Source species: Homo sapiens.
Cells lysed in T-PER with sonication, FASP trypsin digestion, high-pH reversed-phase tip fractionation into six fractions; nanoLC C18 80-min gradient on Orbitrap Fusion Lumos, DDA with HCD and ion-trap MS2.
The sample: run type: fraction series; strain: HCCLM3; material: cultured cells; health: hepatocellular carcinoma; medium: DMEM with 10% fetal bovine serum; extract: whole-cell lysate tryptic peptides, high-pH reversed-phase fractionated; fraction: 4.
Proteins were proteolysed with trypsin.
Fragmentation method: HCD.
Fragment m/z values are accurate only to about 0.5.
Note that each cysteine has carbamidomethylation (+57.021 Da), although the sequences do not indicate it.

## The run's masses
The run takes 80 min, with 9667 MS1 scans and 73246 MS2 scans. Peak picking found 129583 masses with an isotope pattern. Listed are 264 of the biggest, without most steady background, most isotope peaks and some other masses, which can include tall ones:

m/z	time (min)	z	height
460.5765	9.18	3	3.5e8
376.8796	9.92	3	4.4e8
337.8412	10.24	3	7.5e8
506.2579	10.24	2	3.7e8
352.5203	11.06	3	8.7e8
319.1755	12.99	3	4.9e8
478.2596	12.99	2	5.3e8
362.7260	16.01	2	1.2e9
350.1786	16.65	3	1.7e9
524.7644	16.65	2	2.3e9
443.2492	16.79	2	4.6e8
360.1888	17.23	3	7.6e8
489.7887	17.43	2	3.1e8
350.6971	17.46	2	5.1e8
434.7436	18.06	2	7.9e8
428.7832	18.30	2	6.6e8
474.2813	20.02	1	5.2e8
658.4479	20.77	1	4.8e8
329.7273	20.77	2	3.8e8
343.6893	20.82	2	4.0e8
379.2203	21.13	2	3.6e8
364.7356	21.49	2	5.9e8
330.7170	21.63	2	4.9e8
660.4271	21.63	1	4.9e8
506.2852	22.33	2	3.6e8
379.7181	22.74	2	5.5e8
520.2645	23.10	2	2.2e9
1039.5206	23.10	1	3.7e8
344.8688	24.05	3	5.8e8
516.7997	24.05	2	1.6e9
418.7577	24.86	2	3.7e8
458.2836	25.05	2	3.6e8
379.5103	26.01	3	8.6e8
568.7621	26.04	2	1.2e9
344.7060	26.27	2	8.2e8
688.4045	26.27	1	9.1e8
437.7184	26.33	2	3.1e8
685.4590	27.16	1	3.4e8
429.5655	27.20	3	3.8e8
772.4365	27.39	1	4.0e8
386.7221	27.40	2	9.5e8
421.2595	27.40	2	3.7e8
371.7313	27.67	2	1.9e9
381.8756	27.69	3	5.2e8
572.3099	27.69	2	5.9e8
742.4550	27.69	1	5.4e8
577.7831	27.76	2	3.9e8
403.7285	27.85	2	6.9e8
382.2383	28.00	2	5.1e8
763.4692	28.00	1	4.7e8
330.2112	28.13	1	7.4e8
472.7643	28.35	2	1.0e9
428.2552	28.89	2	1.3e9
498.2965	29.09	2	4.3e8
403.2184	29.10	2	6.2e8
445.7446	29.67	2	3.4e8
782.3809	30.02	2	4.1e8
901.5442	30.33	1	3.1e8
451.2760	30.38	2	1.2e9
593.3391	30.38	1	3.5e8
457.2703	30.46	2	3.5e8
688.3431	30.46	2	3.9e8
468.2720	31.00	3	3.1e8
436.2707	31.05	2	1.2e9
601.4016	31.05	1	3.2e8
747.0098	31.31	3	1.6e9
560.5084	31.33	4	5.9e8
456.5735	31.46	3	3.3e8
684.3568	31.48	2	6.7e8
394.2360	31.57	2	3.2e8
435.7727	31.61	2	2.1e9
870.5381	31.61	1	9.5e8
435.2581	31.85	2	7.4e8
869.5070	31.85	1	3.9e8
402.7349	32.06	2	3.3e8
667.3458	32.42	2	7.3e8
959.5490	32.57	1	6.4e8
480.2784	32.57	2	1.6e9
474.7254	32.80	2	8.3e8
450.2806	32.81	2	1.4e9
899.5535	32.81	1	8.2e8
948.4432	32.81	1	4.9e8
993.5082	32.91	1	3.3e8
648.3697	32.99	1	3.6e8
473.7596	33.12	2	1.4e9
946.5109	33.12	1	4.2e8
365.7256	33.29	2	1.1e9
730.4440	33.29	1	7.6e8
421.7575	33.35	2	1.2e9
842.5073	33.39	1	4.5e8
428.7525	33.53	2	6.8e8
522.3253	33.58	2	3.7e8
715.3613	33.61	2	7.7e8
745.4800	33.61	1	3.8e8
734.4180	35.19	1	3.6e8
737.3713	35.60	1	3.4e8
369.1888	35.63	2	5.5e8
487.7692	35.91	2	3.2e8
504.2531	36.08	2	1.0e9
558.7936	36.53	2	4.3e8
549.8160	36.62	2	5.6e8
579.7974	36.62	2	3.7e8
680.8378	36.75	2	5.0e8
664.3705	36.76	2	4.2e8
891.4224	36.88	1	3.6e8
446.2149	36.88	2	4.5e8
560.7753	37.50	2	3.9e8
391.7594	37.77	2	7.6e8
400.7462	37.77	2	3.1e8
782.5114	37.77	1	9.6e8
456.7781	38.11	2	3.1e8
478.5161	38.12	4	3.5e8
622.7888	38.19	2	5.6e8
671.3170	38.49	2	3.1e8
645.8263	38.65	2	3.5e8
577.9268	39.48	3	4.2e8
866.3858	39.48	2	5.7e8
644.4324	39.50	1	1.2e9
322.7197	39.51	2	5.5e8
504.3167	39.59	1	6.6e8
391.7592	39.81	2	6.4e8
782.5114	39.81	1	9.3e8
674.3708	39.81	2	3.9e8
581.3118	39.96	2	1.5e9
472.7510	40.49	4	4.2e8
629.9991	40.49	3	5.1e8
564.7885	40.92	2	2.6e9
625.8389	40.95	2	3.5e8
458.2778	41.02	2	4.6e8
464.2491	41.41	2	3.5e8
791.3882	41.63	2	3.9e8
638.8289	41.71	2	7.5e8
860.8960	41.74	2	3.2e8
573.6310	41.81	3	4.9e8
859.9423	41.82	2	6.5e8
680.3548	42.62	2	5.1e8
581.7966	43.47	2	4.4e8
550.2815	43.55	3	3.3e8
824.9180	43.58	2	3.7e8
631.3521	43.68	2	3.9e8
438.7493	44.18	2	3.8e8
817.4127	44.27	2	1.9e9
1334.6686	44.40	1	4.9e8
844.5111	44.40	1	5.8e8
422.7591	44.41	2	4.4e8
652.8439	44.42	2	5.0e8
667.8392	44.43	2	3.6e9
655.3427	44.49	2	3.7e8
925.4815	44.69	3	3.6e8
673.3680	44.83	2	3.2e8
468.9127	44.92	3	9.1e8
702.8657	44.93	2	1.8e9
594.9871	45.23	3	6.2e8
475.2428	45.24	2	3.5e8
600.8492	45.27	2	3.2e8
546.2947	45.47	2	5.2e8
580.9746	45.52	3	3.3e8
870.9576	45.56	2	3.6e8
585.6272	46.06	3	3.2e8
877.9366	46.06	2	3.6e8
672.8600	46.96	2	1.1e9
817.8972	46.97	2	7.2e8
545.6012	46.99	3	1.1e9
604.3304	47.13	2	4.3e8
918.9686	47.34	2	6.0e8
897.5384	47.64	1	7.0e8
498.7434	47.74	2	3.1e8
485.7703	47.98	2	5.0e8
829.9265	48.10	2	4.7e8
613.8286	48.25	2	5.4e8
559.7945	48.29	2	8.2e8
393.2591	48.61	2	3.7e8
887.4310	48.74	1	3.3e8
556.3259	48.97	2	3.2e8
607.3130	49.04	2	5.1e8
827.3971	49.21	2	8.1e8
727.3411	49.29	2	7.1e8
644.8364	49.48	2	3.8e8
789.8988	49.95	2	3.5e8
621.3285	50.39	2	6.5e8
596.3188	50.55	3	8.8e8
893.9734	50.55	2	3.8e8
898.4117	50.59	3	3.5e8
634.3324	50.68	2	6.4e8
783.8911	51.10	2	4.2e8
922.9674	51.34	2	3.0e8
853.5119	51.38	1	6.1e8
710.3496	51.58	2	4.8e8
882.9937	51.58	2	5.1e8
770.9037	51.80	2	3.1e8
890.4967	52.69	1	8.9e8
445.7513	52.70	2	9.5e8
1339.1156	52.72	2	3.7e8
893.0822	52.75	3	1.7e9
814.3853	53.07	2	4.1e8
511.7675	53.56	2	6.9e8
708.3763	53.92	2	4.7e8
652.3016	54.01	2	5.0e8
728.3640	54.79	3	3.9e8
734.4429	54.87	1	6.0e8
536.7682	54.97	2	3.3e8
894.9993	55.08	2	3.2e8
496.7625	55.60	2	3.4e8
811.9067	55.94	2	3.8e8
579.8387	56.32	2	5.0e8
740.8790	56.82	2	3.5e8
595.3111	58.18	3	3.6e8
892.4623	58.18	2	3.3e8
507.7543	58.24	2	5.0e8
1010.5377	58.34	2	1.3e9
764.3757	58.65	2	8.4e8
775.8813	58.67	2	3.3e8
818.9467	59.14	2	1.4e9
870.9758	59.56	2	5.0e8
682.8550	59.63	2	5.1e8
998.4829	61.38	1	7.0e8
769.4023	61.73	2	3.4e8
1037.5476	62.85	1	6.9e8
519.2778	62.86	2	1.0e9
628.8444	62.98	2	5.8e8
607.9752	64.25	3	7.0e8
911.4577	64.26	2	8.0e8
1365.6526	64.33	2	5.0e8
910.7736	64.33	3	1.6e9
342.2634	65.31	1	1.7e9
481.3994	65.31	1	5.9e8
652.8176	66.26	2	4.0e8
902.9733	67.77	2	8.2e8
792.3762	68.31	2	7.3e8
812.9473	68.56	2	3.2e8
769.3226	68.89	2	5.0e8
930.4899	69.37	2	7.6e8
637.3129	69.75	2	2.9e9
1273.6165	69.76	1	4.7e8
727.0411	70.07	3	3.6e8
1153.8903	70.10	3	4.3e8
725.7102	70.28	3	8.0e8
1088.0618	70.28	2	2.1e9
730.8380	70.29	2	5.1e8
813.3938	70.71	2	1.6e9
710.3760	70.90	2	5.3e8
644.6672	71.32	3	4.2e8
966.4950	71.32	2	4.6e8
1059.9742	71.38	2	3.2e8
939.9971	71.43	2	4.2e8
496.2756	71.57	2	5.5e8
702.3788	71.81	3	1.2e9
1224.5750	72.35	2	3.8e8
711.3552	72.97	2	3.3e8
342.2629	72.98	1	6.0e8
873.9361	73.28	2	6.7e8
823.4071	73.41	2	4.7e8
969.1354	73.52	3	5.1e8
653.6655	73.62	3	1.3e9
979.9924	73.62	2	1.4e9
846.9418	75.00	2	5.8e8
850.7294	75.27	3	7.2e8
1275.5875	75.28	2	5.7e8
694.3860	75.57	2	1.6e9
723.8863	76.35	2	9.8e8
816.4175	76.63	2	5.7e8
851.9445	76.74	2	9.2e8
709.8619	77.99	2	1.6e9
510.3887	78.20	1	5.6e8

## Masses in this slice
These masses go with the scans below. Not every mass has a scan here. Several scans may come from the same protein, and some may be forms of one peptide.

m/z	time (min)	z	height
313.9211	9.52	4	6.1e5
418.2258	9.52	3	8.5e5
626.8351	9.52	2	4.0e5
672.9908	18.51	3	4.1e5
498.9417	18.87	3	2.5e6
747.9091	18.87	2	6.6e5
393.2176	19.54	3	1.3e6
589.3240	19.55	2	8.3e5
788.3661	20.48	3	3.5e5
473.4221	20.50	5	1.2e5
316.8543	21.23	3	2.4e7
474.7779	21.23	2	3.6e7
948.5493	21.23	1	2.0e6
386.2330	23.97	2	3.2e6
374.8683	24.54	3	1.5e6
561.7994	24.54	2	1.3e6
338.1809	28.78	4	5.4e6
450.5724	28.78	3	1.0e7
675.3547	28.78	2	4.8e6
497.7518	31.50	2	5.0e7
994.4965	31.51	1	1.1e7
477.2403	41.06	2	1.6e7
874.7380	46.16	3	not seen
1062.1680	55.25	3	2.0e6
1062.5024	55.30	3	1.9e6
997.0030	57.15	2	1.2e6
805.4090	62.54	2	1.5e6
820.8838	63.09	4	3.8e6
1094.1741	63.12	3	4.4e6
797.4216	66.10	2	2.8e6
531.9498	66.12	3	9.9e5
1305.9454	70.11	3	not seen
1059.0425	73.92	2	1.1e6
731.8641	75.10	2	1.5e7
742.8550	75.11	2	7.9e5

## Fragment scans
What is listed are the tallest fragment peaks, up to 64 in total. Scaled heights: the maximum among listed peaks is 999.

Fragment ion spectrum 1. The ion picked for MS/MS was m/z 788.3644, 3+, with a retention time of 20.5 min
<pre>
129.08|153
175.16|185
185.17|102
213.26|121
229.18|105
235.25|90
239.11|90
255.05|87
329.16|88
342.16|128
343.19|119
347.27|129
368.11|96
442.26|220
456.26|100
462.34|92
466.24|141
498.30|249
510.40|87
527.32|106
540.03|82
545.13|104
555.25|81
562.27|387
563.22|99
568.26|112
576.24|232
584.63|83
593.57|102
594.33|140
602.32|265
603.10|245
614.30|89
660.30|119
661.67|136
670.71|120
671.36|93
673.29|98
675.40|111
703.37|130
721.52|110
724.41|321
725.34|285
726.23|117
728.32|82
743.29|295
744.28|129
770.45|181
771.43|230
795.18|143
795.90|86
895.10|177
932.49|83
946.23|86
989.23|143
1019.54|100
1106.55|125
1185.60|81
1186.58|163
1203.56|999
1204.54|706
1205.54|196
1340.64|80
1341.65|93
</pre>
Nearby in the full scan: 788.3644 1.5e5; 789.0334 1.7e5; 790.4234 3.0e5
Fragment matches:
129.08,b2
175.16,y1
456.26,b6-H2O
466.24,y4
510.40,y10^2
568.26,y16^3
594.33,y5
602.32,y12^2
670.71,y13^2
673.29,b14^2
721.52,y14^2
724.41,b23-H2O^3
795.18,y15^2
895.10,y17^2
932.49,y9
989.23,y19^2
1019.54,y10
1106.55,y11
1185.60,y12-H2O
1186.58,y12-NH3
1203.56,y12
1204.54,y12 isotope
1340.64,y13
Putative peptide: AGGNSSTSIFTHPSSSGGHQGPHR - 99%
Source protein: Zinc finger SWIM domain-containing protein 8 (ZSWIM8, A7E2V4)

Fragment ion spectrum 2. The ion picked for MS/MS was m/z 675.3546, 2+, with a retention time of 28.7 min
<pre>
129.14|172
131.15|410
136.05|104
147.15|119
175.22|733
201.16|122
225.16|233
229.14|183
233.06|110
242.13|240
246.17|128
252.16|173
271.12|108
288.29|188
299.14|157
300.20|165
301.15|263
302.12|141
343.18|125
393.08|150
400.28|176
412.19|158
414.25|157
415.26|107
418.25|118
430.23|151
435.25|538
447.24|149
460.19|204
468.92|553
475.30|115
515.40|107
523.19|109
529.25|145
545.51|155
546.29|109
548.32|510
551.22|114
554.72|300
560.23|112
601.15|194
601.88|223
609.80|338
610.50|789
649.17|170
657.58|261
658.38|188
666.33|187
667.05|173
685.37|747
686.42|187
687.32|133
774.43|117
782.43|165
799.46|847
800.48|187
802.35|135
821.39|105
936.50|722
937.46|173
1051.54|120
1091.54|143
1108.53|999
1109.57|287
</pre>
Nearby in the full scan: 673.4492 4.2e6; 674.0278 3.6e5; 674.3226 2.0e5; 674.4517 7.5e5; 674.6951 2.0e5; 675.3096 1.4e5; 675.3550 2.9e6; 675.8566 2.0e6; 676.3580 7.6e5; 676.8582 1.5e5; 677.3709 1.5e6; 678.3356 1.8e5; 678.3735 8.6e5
Fragment matches:
175.22,y1
225.16,b2-NH3
242.13,b2
271.12,a3 or y2-NH3
288.29,y2
299.14,b3
343.18,y5^2
400.28,y6^2
414.25,b4
418.25,y3-NH3
435.25,y3
468.92,y7^2
548.32,y4
551.22,b5
554.72,y9^2
666.33,precursor-H2O^2
685.37,y5
686.42,y5 isotope
782.43,y6-NH3
799.46,y6
800.48,y6 isotope
802.35,b7
936.50,y7
937.46,y7 isotope
1051.54,y8
1091.54,y9-NH3
1108.53,y9
1109.57,y9 isotope
Putative peptide: LQGDHNHLFIR - 99%
Source protein: RNA polymerase-associated protein LEO1 (LEO1, Q8WVC0)

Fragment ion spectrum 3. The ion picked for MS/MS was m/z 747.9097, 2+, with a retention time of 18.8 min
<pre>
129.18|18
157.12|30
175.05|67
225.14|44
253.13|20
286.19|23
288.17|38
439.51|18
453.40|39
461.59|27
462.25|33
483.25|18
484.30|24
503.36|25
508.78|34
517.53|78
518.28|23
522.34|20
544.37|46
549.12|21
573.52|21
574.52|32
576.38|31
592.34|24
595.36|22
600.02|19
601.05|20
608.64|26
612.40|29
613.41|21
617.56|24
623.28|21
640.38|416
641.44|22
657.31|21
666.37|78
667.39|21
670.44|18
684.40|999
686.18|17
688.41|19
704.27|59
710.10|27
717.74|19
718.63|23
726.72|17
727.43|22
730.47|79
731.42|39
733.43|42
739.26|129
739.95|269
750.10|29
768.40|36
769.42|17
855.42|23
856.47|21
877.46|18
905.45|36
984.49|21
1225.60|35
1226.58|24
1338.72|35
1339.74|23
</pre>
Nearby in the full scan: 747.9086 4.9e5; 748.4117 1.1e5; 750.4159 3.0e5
Fragment matches:
129.18,a1
157.12,y1-H2O
175.05,y1
253.13,b2-NH3
462.25,y4
612.40,a5
623.28,b5-NH3
640.38,b5
641.44,b5 isotope
727.43,y6
768.40,b6
769.42,b6 isotope
855.42,y7
905.45,b7
984.49,y8
1225.60,y10
1226.58,y10 isotope
1338.72,y11
1339.74,y11 isotope
Putative peptide: RLLQEQHQLSSR - 99%
Source protein: E3 ubiquitin-protein ligase RNF213 (RNF213, Q63HN8)

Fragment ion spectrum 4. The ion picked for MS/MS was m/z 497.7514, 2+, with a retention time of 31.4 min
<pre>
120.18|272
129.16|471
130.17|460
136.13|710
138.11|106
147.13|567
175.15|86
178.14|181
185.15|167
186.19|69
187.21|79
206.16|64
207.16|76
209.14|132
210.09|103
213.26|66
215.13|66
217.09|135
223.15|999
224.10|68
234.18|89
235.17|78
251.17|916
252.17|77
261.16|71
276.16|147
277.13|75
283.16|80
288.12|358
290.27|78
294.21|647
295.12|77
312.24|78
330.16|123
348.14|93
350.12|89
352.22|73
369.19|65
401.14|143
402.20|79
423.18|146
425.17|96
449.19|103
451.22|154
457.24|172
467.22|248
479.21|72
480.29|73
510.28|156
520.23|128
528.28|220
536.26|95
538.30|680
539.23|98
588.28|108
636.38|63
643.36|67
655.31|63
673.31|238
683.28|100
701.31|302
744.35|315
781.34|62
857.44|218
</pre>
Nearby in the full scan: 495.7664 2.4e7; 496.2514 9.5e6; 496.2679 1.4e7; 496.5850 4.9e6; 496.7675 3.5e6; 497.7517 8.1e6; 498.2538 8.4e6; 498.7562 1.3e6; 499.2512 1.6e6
Fragment matches:
120.18,imm F
129.16,y1-H2O
136.13,imm Y
147.13,y1
223.15,a2
251.17,b2
276.16,y2-H2O
294.21,y2
352.22,b3
449.19,b4-H2O
457.24,y3
467.22,b4
510.28,a5 or y4-H2O
520.23,b5-H2O
528.28,y4
538.30,b5
539.23,b5 isotope
643.36,y5
673.31,a6
683.28,b6-H2O
701.31,b6
744.35,y6
857.44,y7
Putative peptide: HLTDAYFK - 99%
Source protein: Large ribosomal subunit protein eL6 (RPL6, Q02878)

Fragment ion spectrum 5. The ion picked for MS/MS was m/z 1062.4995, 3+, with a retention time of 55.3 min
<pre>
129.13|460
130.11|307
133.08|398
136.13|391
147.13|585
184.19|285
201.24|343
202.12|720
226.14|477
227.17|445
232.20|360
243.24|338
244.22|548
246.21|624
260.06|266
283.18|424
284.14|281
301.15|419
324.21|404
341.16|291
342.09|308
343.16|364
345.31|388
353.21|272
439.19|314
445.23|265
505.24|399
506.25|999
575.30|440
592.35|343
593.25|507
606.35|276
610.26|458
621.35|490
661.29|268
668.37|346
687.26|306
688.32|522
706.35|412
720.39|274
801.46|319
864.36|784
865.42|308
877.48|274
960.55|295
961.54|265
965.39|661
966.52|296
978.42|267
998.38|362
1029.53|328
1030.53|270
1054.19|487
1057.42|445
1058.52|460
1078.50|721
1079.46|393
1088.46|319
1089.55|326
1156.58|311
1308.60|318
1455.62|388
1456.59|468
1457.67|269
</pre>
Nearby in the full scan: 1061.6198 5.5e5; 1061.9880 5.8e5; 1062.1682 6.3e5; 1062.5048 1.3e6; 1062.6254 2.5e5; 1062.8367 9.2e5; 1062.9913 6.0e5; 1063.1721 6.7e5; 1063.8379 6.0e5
Fragment matches:
129.13,y1-H2O
147.13,y1
260.06,a3
439.19,b9^2
506.25,y4
593.25,b6-NH3
610.26,b6
621.35,y5
720.39,y6
864.36,y8
865.42,y8 isotope
877.48,b9
960.55,b10-H2O or y28-H2O^3
965.39,y9
966.52,y9 isotope
978.42,b10
1054.19,b21^2
1078.50,y10
1079.46,y10 isotope
1308.60,b13
Putative peptide: GTEGHQGPLTCVAANQDGSLILTGSVDCQAK isolated at M+1 - 40%; else GTEGHQGPLTCVAAN(+0.98)QDGSLILTGSVDCQAK - 35%; else GTEGHQGPLTCVAANQ(+0.98)DGSLILTGSVDCQAK - 10%; else another sequence or form - 15%
Source protein: Angio-associated migratory cell protein (AAMP, Q13685)

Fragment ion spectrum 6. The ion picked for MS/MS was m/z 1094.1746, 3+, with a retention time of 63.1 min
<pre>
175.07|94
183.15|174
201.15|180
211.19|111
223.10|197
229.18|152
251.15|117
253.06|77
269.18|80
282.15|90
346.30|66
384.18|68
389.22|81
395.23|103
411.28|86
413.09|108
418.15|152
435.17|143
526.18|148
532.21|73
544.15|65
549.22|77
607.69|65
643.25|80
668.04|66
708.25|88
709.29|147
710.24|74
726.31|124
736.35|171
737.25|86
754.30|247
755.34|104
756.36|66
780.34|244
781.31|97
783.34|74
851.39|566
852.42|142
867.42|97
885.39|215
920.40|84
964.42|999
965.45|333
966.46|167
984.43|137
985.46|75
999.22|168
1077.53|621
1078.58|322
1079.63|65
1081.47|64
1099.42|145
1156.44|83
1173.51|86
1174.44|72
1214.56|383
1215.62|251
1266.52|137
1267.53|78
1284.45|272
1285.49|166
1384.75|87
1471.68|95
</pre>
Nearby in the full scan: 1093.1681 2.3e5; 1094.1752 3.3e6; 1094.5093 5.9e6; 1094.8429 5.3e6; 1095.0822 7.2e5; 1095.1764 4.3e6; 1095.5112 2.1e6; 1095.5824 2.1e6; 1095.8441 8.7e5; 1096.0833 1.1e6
Fragment matches:
175.07,y1
201.15,a2
229.18,b2
418.15,y3-NH3
435.17,y3
532.21,y4-NH3
549.22,y4
607.69,y10^2
643.25,b11^2
709.29,y5
710.24,y5 isotope
726.31,a6
736.35,y13^2 or b6-H2O
754.30,b6
755.34,b6 isotope
780.34,y6
781.31,y6 isotope
783.34,b14^2
851.39,y7
852.42,y7 isotope
867.42,b7-H2O
964.42,y8
965.45,y8 isotope
984.43,b8
985.46,b8 isotope
999.22,y18^2
1077.53,y9
1078.58,y9 isotope
1081.47,b9-H2O
1099.42,b9
1156.44,b10
1214.56,y10
1266.52,b11-H2O
1284.45,b11
1285.49,b11 isotope
1384.75,y12
1471.68,y13
Putative peptide: EVLCDHMVDGQPLAEDSGLHIIAACNPYR - 99%
Source protein: E3 ubiquitin-protein ligase RNF213 (RNF213, Q63HN8)

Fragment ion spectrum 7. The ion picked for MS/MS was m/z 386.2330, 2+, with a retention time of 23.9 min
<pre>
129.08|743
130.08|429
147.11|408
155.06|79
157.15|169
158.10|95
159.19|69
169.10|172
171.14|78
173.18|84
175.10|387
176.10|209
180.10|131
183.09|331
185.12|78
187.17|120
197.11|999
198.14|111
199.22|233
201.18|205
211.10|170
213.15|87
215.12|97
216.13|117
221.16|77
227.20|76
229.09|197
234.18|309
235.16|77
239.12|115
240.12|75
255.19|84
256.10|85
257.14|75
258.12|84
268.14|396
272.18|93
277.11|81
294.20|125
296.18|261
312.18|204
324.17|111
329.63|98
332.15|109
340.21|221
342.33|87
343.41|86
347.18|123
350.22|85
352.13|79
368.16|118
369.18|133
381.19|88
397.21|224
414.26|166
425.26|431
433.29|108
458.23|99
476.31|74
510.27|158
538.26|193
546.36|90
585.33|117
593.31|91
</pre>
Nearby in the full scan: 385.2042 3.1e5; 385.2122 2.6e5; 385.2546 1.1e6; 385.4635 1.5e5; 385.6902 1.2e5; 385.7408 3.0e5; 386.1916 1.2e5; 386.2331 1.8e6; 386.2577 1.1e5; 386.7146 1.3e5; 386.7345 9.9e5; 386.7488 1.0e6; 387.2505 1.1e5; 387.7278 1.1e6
Fragment matches:
129.08,y1-H2O
147.11,y1
169.10,a2
197.11,b2
216.13,y2-H2O
234.18,y2
268.14,a3
296.18,b3
347.18,y3
425.26,b4
458.23,y4-H2O
476.31,y4
538.26,b5
Putative peptide: PVVELSK - 95%
Source protein: Beta-adrenergic receptor kinase 1 (GRK2, P25098)

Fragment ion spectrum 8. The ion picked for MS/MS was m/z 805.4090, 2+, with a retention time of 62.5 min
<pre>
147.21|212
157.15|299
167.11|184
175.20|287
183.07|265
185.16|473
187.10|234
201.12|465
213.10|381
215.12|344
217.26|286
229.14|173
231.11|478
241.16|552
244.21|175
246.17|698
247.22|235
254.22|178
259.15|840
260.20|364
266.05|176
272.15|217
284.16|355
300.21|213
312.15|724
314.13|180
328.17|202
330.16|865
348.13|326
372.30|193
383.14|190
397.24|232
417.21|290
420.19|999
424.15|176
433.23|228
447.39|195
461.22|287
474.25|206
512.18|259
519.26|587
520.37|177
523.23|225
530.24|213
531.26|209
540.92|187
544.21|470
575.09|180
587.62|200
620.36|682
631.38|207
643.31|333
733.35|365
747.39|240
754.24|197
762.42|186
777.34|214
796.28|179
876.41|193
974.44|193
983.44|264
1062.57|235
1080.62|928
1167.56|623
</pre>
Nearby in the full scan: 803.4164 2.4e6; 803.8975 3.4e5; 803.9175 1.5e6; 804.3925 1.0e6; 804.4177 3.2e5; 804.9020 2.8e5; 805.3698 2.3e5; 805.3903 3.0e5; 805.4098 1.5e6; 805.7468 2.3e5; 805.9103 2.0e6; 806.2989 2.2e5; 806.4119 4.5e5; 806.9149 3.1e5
Fragment matches:
147.21,y1
231.11,a2
241.16,b2-H2O
259.15,b2
312.15,b3-H2O
330.16,b3
420.19,y3
512.18,b5-H2O
519.26,y4
520.37,y4 isotope
530.24,b5
540.92,y9^2
620.36,y5
733.35,y6
796.28,precursor-H2O^2
983.44,y8
1062.57,y9-H2O
1080.62,y9
1167.56,y10
Putative peptide: EEALSPSYLTVCLK - 99%
Source protein: E3 ubiquitin-protein ligase RNF213 (RNF213, Q63HN8)

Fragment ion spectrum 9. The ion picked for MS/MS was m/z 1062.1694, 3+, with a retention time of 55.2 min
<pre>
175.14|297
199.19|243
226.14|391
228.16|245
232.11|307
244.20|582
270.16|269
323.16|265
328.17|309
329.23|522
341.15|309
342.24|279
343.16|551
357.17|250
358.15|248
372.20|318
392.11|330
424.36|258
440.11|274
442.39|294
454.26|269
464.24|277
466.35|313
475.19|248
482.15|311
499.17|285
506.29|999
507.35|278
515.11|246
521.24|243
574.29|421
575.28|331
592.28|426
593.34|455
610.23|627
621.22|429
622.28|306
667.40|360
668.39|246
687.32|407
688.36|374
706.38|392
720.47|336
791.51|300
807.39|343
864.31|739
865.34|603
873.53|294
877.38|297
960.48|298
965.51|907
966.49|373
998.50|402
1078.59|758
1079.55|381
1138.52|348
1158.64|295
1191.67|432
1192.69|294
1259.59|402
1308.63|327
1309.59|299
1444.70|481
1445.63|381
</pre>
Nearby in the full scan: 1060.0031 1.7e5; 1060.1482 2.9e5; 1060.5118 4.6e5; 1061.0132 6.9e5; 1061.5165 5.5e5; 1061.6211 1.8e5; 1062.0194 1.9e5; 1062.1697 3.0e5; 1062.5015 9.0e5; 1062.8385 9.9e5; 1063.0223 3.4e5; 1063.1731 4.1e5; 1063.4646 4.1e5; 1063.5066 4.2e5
Fragment matches:
270.16,b3-H2O
454.26,a5
464.24,b5-H2O
482.15,b5
506.29,y4
507.35,y4 isotope
592.28,b6-H2O
610.23,b6
621.22,y5
667.40,b7
720.47,y6
807.39,y7
864.31,y8
877.38,b9
960.48,b10-H2O
965.51,y9
966.49,y9 isotope
1078.59,y10
1079.55,y10 isotope
1138.52,b11
1191.67,y11
1192.69,y11 isotope
1259.59,y24^2
1308.63,b13
1309.59,b13 isotope
Putative peptide: GTEGHQGPLTCVAANQDGSLILTGSVDCQAK - 90%
Source protein: Angio-associated migratory cell protein (AAMP, Q13685)

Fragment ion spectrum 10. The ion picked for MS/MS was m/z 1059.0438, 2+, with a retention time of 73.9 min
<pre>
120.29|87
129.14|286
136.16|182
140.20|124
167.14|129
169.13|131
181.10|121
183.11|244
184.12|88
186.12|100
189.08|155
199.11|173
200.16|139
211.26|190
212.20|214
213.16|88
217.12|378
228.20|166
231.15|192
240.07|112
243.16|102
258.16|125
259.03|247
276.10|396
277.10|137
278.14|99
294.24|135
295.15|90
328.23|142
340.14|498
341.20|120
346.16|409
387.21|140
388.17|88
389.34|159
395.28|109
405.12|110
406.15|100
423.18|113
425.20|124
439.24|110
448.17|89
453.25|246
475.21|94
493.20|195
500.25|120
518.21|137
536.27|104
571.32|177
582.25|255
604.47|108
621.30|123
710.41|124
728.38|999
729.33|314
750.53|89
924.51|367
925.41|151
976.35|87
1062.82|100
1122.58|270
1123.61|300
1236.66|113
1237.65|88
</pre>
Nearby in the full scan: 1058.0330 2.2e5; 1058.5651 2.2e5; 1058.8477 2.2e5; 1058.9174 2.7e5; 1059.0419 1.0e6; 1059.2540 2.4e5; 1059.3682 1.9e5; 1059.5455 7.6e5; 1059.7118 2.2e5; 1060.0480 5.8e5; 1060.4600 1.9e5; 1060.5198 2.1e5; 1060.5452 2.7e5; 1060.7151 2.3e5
Fragment matches:
129.14,y1-H2O
189.08,a2
199.11,b2-H2O
217.12,b2
258.16,y2-H2O
276.10,y2
346.16,b3
389.34,y3
475.21,b4-H2O
493.20,b4
500.25,y4-H2O
518.21,y4
621.30,b5
710.41,y6-H2O
728.38,y6
729.33,y6 isotope
924.51,y8
925.41,y8 isotope
1122.58,y10
1236.66,y11
1237.65,y11 isotope
Putative peptide: SEEFQFLNPTPVPLELEK - 99%
Source protein: E3 ubiquitin-protein ligase TRIM31 (TRIM31, Q9BZY9)

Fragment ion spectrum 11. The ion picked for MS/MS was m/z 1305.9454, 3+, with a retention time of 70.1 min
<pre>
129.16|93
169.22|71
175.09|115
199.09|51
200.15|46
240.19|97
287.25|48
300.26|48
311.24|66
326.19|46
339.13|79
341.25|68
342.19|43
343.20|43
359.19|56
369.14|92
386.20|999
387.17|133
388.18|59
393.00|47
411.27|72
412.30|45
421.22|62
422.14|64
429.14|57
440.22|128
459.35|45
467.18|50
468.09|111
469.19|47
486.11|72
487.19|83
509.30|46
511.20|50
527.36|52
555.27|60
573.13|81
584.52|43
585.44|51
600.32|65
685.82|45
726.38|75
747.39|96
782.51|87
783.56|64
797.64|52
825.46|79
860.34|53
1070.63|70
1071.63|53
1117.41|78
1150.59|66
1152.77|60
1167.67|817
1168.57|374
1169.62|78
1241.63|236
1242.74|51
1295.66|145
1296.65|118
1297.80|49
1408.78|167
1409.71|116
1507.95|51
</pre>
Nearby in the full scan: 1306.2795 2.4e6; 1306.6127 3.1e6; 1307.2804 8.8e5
Fragment matches:
175.09,y1
359.19,b3
369.14,y3-NH3
386.20,y3
387.17,y3 isotope
429.14,b4-NH3
486.11,b5-NH3
487.19,y8^2
573.13,b6-NH3
600.32,y5
747.39,y6
860.34,y7
1070.63,y9
1071.63,y9 isotope
1117.41,y21^2
1150.59,y10-NH3
1152.77,y22^2
1167.67,y10
1168.57,y10 isotope
1295.66,y11
1296.65,y11 isotope
1408.78,y12
1409.71,y12 isotope
1507.95,y13
Putative peptide: QDDSGSSSEESDSDGEAPAAVTSAQVIKPPLIFVDPNR - 90%
Source protein: Treacle protein (TCOF1, Q13428)

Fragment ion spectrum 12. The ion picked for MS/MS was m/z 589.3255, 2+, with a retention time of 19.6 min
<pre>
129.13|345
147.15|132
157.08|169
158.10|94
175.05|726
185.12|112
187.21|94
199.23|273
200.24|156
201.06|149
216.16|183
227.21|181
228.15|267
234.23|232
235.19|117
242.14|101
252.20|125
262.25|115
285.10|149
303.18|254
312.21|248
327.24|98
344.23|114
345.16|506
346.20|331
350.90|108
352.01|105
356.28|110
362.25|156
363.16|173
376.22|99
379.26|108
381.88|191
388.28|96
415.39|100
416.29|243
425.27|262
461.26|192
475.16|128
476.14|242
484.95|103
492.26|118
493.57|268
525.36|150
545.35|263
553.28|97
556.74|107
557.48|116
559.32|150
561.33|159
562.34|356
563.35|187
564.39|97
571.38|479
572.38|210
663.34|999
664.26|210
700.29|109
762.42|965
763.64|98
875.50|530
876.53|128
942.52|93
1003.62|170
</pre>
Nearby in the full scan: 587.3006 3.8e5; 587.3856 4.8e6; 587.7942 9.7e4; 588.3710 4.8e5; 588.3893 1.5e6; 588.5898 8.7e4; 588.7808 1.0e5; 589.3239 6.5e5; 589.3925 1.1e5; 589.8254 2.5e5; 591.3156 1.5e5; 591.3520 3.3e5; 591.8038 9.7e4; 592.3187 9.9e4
Fragment matches:
147.15,a2
157.08,b2-H2O or y1-H2O
175.05,b2 or y1
285.10,b3-H2O
303.18,b3
312.21,y2
381.88,y6^2
388.28,a4
416.29,b4
425.27,y3
562.34,y4
663.34,y5
664.26,y5 isotope
762.42,y6
875.50,y7
876.53,y7 isotope
1003.62,y8
Putative peptide: SSQLVTHLHR - 99%
Source protein: Class E basic helix-loop-helix protein 40 (BHLHE40, O14503)

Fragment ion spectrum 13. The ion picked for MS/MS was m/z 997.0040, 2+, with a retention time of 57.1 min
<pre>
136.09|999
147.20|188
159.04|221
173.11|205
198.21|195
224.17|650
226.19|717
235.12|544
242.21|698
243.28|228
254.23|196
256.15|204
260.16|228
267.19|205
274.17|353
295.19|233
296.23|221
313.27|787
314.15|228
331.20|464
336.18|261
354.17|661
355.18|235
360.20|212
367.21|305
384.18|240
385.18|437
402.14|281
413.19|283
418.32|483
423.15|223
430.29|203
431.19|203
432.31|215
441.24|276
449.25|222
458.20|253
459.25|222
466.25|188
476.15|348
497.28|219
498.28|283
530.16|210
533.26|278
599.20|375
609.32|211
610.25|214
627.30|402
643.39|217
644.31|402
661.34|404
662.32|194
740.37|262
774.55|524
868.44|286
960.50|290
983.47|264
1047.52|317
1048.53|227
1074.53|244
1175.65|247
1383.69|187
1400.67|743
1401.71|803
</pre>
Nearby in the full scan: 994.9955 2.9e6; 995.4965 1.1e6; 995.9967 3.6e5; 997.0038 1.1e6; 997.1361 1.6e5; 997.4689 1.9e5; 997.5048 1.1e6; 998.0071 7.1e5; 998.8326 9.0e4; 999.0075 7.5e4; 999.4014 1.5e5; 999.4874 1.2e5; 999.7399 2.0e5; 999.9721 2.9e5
Fragment matches:
136.09,imm Y
147.20,y1
242.21,y2-H2O
260.16,b3 or y2
331.20,b4
418.32,y4
466.25,a5
476.15,b5-H2O
533.26,y5
643.39,y6-H2O or y11-H2O^2
644.31,y6-NH3
661.34,y6
774.55,y7
960.50,y8
1047.52,y9
1048.53,y9 isotope
1175.65,y10
1383.69,y12-NH3
1400.67,y12
1401.71,y12 isotope
Putative peptide: GTTAYVPQQSWIQN(+0.98)GTIK - 98%
Source protein: ATP-binding cassette sub-family C member 2 (ABCC2, Q92887)

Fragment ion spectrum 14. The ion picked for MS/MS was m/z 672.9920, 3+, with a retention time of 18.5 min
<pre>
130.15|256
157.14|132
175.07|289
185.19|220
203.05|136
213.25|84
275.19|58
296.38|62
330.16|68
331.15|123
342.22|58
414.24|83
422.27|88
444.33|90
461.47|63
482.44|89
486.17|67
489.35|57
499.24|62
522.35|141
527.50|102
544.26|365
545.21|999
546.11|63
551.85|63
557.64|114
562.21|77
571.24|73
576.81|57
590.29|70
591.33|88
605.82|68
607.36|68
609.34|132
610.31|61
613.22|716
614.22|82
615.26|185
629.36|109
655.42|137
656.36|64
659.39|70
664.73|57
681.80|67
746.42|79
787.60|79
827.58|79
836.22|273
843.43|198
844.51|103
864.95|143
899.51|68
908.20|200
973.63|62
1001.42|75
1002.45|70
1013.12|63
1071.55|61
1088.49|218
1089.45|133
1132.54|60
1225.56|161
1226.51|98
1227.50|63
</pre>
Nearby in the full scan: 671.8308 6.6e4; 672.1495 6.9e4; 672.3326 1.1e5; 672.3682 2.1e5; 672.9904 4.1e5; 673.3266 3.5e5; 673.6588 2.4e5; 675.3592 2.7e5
Fragment matches:
157.14,y1-H2O
175.07,y1
203.05,b2
422.27,y7^2
522.35,y4
545.21,y10^2
557.64,y15^3
613.22,y11^2
615.26,b18^3
659.39,y5
681.80,y12^2
746.42,y6
787.60,y14^2
836.22,y15^2
843.43,y7
844.51,y7 isotope
908.20,y17^2
1001.42,y9
1088.49,y10
1089.45,y10 isotope
1225.56,y11
1226.51,y11 isotope
Putative peptide: TTSGPPNHHSSAPSHSLFR - 99%
Source protein: E3 ubiquitin-protein ligase TRIM31 (TRIM31, Q9BZY9)

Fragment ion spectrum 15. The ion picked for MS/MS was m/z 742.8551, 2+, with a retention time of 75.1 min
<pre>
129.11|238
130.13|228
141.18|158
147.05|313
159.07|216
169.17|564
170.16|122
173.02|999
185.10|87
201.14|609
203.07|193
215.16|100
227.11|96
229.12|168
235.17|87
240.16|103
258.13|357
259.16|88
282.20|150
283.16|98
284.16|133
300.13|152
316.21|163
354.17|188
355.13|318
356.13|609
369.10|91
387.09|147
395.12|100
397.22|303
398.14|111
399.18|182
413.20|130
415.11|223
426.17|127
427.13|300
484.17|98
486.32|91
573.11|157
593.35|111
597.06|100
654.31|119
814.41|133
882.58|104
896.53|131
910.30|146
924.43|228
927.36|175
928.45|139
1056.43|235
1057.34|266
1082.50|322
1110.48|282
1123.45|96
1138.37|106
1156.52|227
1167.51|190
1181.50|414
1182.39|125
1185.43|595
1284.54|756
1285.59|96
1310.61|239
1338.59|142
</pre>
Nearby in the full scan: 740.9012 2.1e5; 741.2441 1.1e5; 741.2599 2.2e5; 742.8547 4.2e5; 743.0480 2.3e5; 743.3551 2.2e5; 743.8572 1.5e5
Fragment matches:
129.11,y1-H2O
147.05,y1
159.07,imm W
173.02,a2
201.14,b2
282.20,b3-H2O
300.13,b3
397.22,y3
398.14,y3 isotope
593.35,y9^2
654.31,y5
814.41,y6
927.36,y7
1056.43,y8
1167.51,y9-H2O
1185.43,y9
1284.54,y10
1285.59,y10 isotope
1338.59,b11
Putative peptide: SIVEELCAWVEK with a sodium ion in place of a proton (+21.982 Da); the site is not settled - 90%
Source protein: E3 ubiquitin-protein ligase RNF213 (RNF213, Q63HN8)

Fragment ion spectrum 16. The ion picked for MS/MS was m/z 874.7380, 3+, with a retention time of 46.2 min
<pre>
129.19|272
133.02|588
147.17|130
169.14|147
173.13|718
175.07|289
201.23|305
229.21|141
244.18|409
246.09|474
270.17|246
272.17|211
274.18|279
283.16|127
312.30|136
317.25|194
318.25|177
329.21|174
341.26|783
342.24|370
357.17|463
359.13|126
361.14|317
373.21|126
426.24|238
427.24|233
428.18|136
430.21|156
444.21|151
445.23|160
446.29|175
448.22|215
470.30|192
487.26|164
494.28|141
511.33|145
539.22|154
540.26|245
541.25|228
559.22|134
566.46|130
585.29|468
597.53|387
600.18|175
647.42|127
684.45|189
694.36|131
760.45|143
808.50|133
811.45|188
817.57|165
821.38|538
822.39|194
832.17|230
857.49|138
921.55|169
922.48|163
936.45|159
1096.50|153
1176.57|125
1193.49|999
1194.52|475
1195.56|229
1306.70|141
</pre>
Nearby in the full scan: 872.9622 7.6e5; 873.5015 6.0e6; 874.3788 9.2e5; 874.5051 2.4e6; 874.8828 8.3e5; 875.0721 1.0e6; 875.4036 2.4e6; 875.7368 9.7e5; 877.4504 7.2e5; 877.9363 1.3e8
Fragment matches:
173.13,a2
175.07,y1
201.23,b2
270.17,y2-H2O
361.14,b3
430.21,y3-H2O
448.22,y3
585.29,y4
597.53,y9^2
684.45,y5
821.38,y6
822.39,y6 isotope
832.17,y13^2
936.45,y7
1096.50,y8
1193.49,y9
1194.52,y9 isotope
1306.70,y10
Putative peptide: SICLGDAKDPVCLPCDHVHCLR - 99%
Source protein: E3 ubiquitin-protein ligase RNF213 (RNF213, Q63HN8)

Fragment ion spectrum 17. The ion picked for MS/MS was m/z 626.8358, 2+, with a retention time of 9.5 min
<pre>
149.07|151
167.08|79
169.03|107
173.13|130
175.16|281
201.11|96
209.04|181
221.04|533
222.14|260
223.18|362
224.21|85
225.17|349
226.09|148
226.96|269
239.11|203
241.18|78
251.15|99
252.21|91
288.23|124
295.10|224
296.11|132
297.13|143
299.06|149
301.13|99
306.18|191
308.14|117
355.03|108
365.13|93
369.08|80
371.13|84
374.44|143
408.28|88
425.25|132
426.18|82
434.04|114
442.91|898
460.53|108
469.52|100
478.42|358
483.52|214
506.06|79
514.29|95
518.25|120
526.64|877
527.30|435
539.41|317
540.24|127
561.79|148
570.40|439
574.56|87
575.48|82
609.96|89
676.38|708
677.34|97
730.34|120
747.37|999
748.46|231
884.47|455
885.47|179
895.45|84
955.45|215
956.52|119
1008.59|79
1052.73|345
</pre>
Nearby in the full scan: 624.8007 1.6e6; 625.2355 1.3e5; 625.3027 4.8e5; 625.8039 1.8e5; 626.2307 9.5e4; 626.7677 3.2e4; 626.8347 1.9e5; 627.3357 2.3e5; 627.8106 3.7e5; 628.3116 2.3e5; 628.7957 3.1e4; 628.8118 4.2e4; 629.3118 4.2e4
Fragment matches:
173.13,a2
175.16,y1
201.11,b2
288.23,y2
369.08,b4
374.44,y6^2
408.28,y3-NH3
425.25,y3
442.91,y7^2
478.42,y8^2
506.06,b5
526.64,y9^2
539.41,y4
540.24,y4 isotope
570.40,y10^2
676.38,y5
677.34,y5 isotope
747.37,y6
748.46,y6 isotope
884.47,y7
885.47,y7 isotope
955.45,y8
956.52,y8 isotope
1052.73,y9
Putative peptide: LSPAHAHNHLR - 99%
Source protein: Zinc finger SWIM domain-containing protein 8 (ZSWIM8, A7E2V4)

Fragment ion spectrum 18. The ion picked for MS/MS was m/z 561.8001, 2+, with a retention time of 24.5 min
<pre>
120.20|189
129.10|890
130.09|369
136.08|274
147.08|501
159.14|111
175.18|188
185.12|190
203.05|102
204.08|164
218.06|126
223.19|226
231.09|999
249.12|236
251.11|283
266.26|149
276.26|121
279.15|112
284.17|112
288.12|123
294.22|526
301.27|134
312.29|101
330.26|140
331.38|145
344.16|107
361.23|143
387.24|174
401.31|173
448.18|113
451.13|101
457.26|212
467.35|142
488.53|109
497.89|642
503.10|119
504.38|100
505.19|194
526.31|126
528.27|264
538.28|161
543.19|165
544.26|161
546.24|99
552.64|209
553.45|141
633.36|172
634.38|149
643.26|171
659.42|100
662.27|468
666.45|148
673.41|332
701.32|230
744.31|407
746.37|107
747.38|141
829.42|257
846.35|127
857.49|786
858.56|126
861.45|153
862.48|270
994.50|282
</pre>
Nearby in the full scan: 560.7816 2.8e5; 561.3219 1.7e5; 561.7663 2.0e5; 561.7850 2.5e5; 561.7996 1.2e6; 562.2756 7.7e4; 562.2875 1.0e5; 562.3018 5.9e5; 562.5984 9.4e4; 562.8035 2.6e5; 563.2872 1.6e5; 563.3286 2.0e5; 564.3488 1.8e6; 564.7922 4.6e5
Against scan 4, this peptide measures about 128.10 Da heavier. Recurring here: scan 4's y1, y2, y3, y4, y5, y6 and y7. Shifted by that mass: that scan's b5 to 666.45 (b6 here), b6 to 829.42 (b7 here).
Fragment matches:
120.20,imm F
129.10,y1-H2O
136.08,imm Y
147.08,y1
249.12,b2-NH3
266.26,b2
276.26,y2-H2O
294.22,y2
361.23,b3-H2O
457.26,y3
497.89,y8^2
528.27,y4
643.26,y5
666.45,b6
744.31,y6
829.42,b7
857.49,y7
858.56,y7 isotope
994.50,y8
Putative peptide: KHLTDAYFK - 99%
Source protein: Large ribosomal subunit protein eL6 (RPL6, Q02878)

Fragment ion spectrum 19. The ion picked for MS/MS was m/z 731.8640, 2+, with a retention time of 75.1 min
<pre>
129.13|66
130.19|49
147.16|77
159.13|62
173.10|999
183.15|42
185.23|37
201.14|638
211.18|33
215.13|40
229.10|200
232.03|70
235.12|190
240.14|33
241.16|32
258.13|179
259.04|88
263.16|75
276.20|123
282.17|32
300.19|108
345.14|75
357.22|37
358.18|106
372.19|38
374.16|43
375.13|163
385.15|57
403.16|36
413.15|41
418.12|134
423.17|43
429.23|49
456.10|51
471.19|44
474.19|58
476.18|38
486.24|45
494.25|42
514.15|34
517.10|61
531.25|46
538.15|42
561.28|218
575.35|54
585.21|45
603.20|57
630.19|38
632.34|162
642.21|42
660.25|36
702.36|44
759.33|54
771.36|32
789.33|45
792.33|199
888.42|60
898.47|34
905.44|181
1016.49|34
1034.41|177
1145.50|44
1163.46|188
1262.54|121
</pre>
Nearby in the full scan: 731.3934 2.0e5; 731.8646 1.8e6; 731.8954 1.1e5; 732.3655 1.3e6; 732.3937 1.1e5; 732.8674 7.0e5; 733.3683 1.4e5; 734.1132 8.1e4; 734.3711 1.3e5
Compared with scan 15, the neutral mass is about 21.98 Da lighter. The peaks in common include scan 15's b2, b3 and y1. Moved by the same mass: scan 15's y3 to 375.13, y5 to 632.34, y6 to 792.33, y7 to 905.44, y8 to 1034.41.
Fragment matches:
129.13,y1-H2O
147.16,y1
159.13,imm W
173.10,a2
183.15,b2-H2O
201.14,b2
258.13,y2-H2O
276.20,y2
282.17,b3-H2O
300.19,b3
357.22,y3-H2O
358.18,y3-NH3
375.13,y3
429.23,b4
561.28,y4
632.34,y5
792.33,y6
888.42,y7-NH3
905.44,y7
1016.49,y8-H2O
1034.41,y8
1145.50,y9-H2O
1163.46,y9
1262.54,y10
Putative peptide: SIVEELCAWVEK - 99%
Source protein: E3 ubiquitin-protein ligase RNF213 (RNF213, Q63HN8)

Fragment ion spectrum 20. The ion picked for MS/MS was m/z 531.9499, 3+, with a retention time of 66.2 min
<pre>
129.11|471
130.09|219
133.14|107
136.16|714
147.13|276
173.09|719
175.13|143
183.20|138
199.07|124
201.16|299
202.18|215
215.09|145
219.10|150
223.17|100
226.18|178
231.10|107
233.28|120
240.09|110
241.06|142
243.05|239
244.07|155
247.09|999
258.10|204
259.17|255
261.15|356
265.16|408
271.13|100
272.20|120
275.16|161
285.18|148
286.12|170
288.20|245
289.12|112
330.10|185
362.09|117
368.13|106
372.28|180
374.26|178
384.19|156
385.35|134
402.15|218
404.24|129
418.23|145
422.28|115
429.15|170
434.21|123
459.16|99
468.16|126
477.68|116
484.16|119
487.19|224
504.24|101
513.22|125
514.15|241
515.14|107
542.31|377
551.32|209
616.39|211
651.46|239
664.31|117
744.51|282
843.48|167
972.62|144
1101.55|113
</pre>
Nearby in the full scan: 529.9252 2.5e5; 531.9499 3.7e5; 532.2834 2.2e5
Fragment matches:
129.11,y1-H2O
136.16,imm Y
147.13,y1
247.09,b4^2
261.15,y2
265.16,a2
275.16,b2-H2O
374.26,y3
422.28,y7^2
542.31,y9-H2O^2
551.32,y9^2
616.39,y5
651.46,y11^2
744.51,y6
843.48,y7
972.62,y8
1101.55,y9
Putative peptide: EYSLEEVKELLNK - 99%
Source protein: E3 ubiquitin-protein ligase RNF213 (RNF213, Q63HN8)

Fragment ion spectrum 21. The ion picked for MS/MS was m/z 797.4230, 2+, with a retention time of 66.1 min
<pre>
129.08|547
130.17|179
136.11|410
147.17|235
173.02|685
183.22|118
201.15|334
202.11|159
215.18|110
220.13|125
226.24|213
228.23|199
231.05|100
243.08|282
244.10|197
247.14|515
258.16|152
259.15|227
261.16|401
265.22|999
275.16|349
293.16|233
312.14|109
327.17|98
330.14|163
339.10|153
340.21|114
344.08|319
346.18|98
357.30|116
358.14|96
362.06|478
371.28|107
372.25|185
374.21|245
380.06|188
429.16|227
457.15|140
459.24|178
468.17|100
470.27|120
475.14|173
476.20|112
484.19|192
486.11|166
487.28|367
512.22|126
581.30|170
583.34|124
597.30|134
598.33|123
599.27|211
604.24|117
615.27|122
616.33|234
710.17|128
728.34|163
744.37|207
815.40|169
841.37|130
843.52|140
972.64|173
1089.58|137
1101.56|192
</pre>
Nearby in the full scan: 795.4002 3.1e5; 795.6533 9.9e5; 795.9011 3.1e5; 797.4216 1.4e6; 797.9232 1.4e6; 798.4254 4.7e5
Same neutral mass as scan 20, at another charge and at about the same time. Recurring here: scan 20's y1, y2, y3, y5, y6, y7, y8 and y9.
Fragment matches:
129.08,y1-H2O
136.11,imm Y
147.17,y1
243.08,y2-H2O
261.16,y2
265.22,a2
275.16,b2-H2O
293.16,b2
362.06,b3-H2O
374.21,y3
380.06,b3
470.27,y4-NH3
475.14,b4-H2O
487.28,y4
604.24,b5-H2O
616.33,y5
744.37,y6
843.52,y7
972.64,y8
1089.58,b9-H2O
1101.56,y9
Putative peptide: EYSLEEVKELLNK - 99%
Source protein: E3 ubiquitin-protein ligase RNF213 (RNF213, Q63HN8)

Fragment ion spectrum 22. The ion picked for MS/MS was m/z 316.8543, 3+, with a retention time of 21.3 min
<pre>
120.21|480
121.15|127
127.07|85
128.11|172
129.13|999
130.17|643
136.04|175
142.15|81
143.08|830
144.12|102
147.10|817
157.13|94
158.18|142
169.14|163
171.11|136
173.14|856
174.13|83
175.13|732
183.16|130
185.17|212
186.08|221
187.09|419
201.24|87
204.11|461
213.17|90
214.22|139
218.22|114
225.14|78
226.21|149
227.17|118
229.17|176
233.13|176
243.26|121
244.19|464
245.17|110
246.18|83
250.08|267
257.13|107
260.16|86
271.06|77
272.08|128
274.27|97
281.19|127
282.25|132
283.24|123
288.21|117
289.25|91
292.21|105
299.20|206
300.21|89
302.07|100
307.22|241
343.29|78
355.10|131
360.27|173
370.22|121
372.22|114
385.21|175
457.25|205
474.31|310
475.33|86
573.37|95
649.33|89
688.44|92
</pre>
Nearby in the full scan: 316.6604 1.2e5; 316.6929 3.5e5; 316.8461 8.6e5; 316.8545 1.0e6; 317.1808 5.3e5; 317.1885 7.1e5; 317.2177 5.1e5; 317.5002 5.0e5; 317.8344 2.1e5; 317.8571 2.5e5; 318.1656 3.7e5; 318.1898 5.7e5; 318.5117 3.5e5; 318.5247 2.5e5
Fragment matches:
120.21,imm F
129.13,y1-H2O
147.10,y1
173.14,b2
187.09,b4^2
204.11,y3^2
243.26,b5^2 or y2-NH3
244.19,b3
260.16,y2
372.22,b4
Putative peptide: ATAQIGFIK - 95%
Source protein: High affinity cGMP-specific 3',5'-cyclic phosphodiesterase 9A (PDE9A, O76083)

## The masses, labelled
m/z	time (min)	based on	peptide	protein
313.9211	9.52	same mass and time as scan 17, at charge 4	LSPAHAHNHLR	ZSWIM8
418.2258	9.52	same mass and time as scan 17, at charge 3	LSPAHAHNHLR	ZSWIM8
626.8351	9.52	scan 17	LSPAHAHNHLR	ZSWIM8
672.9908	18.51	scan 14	TTSGPPNHHSSAPSHSLFR	TRIM31
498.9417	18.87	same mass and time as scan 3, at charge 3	RLLQEQHQLSSR	RNF213
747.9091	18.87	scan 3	RLLQEQHQLSSR	RNF213
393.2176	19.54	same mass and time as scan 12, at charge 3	SSQLVTHLHR	BHLHE40
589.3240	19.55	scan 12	SSQLVTHLHR	BHLHE40
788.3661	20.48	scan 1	AGGNSSTSIFTHPSSSGGHQGPHR	ZSWIM8
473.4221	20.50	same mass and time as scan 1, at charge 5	AGGNSSTSIFTHPSSSGGHQGPHR	ZSWIM8
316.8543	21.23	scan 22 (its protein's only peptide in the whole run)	ATAQIGFIK	PDE9A (rests on one peptide)
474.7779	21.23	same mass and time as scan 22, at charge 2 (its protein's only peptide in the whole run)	ATAQIGFIK	PDE9A (rests on one peptide)
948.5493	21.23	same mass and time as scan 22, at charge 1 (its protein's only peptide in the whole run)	ATAQIGFIK	PDE9A (rests on one peptide)
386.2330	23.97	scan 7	PVVELSK	GRK2
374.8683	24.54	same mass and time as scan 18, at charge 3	KHLTDAYFK	RPL6
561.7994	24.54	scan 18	KHLTDAYFK	RPL6
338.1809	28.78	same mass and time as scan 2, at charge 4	LQGDHNHLFIR	LEO1
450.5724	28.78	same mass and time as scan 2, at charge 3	LQGDHNHLFIR	LEO1
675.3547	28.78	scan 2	LQGDHNHLFIR	LEO1
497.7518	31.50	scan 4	HLTDAYFK	RPL6
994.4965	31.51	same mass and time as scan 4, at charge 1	HLTDAYFK	RPL6
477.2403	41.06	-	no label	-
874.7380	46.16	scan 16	SICLGDAKDPVCLPCDHVHCLR	RNF213
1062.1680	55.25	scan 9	GTEGHQGPLTCVAANQDGSLILTGSVDCQAK	AAMP
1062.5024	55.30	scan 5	GTEGHQGPLTCVAANQDGSLILTGSVDCQAK isolated at M+1 (modification uncertain)	AAMP
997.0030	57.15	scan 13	GTTAYVPQQSWIQN(+0.98)GTIK	ABCC2
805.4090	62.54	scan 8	EEALSPSYLTVCLK	RNF213
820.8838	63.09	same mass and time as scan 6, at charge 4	EVLCDHMVDGQPLAEDSGLHIIAACNPYR	RNF213
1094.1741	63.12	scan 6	EVLCDHMVDGQPLAEDSGLHIIAACNPYR	RNF213
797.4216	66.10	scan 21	EYSLEEVKELLNK	RNF213
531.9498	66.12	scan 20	EYSLEEVKELLNK	RNF213
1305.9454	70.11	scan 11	QDDSGSSSEESDSDGEAPAAVTSAQVIKPPLIFVDPNR	TCOF1
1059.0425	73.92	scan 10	SEEFQFLNPTPVPLELEK	TRIM31
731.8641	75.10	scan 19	SIVEELCAWVEK	RNF213
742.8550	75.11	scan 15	SIVEELCAWVEK with a sodium ion in place of a proton (+21.982 Da); the site is not settled	RNF213

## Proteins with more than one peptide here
- Scans 1 and 17: 2 peptides of Zinc finger SWIM domain-containing protein 8 (ZSWIM8, A7E2V4). These scans cover residues 1252-1275 and 1743-1753 of its 1837 residues.
- Scans 3, 6, 8, 15, 16, 19, 20 and 21: 6 peptides of E3 ubiquitin-protein ligase RNF213 (RNF213, Q63HN8). These scans cover residues 837-850, 1579-1591, 2500-2528, 3186-3197, 3998-4019 and 4648-4659 of its 5207 residues.
- Scans 4 and 18: 2 peptides of Large ribosomal subunit protein eL6 (RPL6, Q02878). These scans cover residues 210-218 of its 288 residues.
- Scans 10 and 14: 2 peptides of E3 ubiquitin-protein ligase TRIM31 (TRIM31, Q9BZY9). These scans cover residues 257-274 and 345-363 of its 425 residues.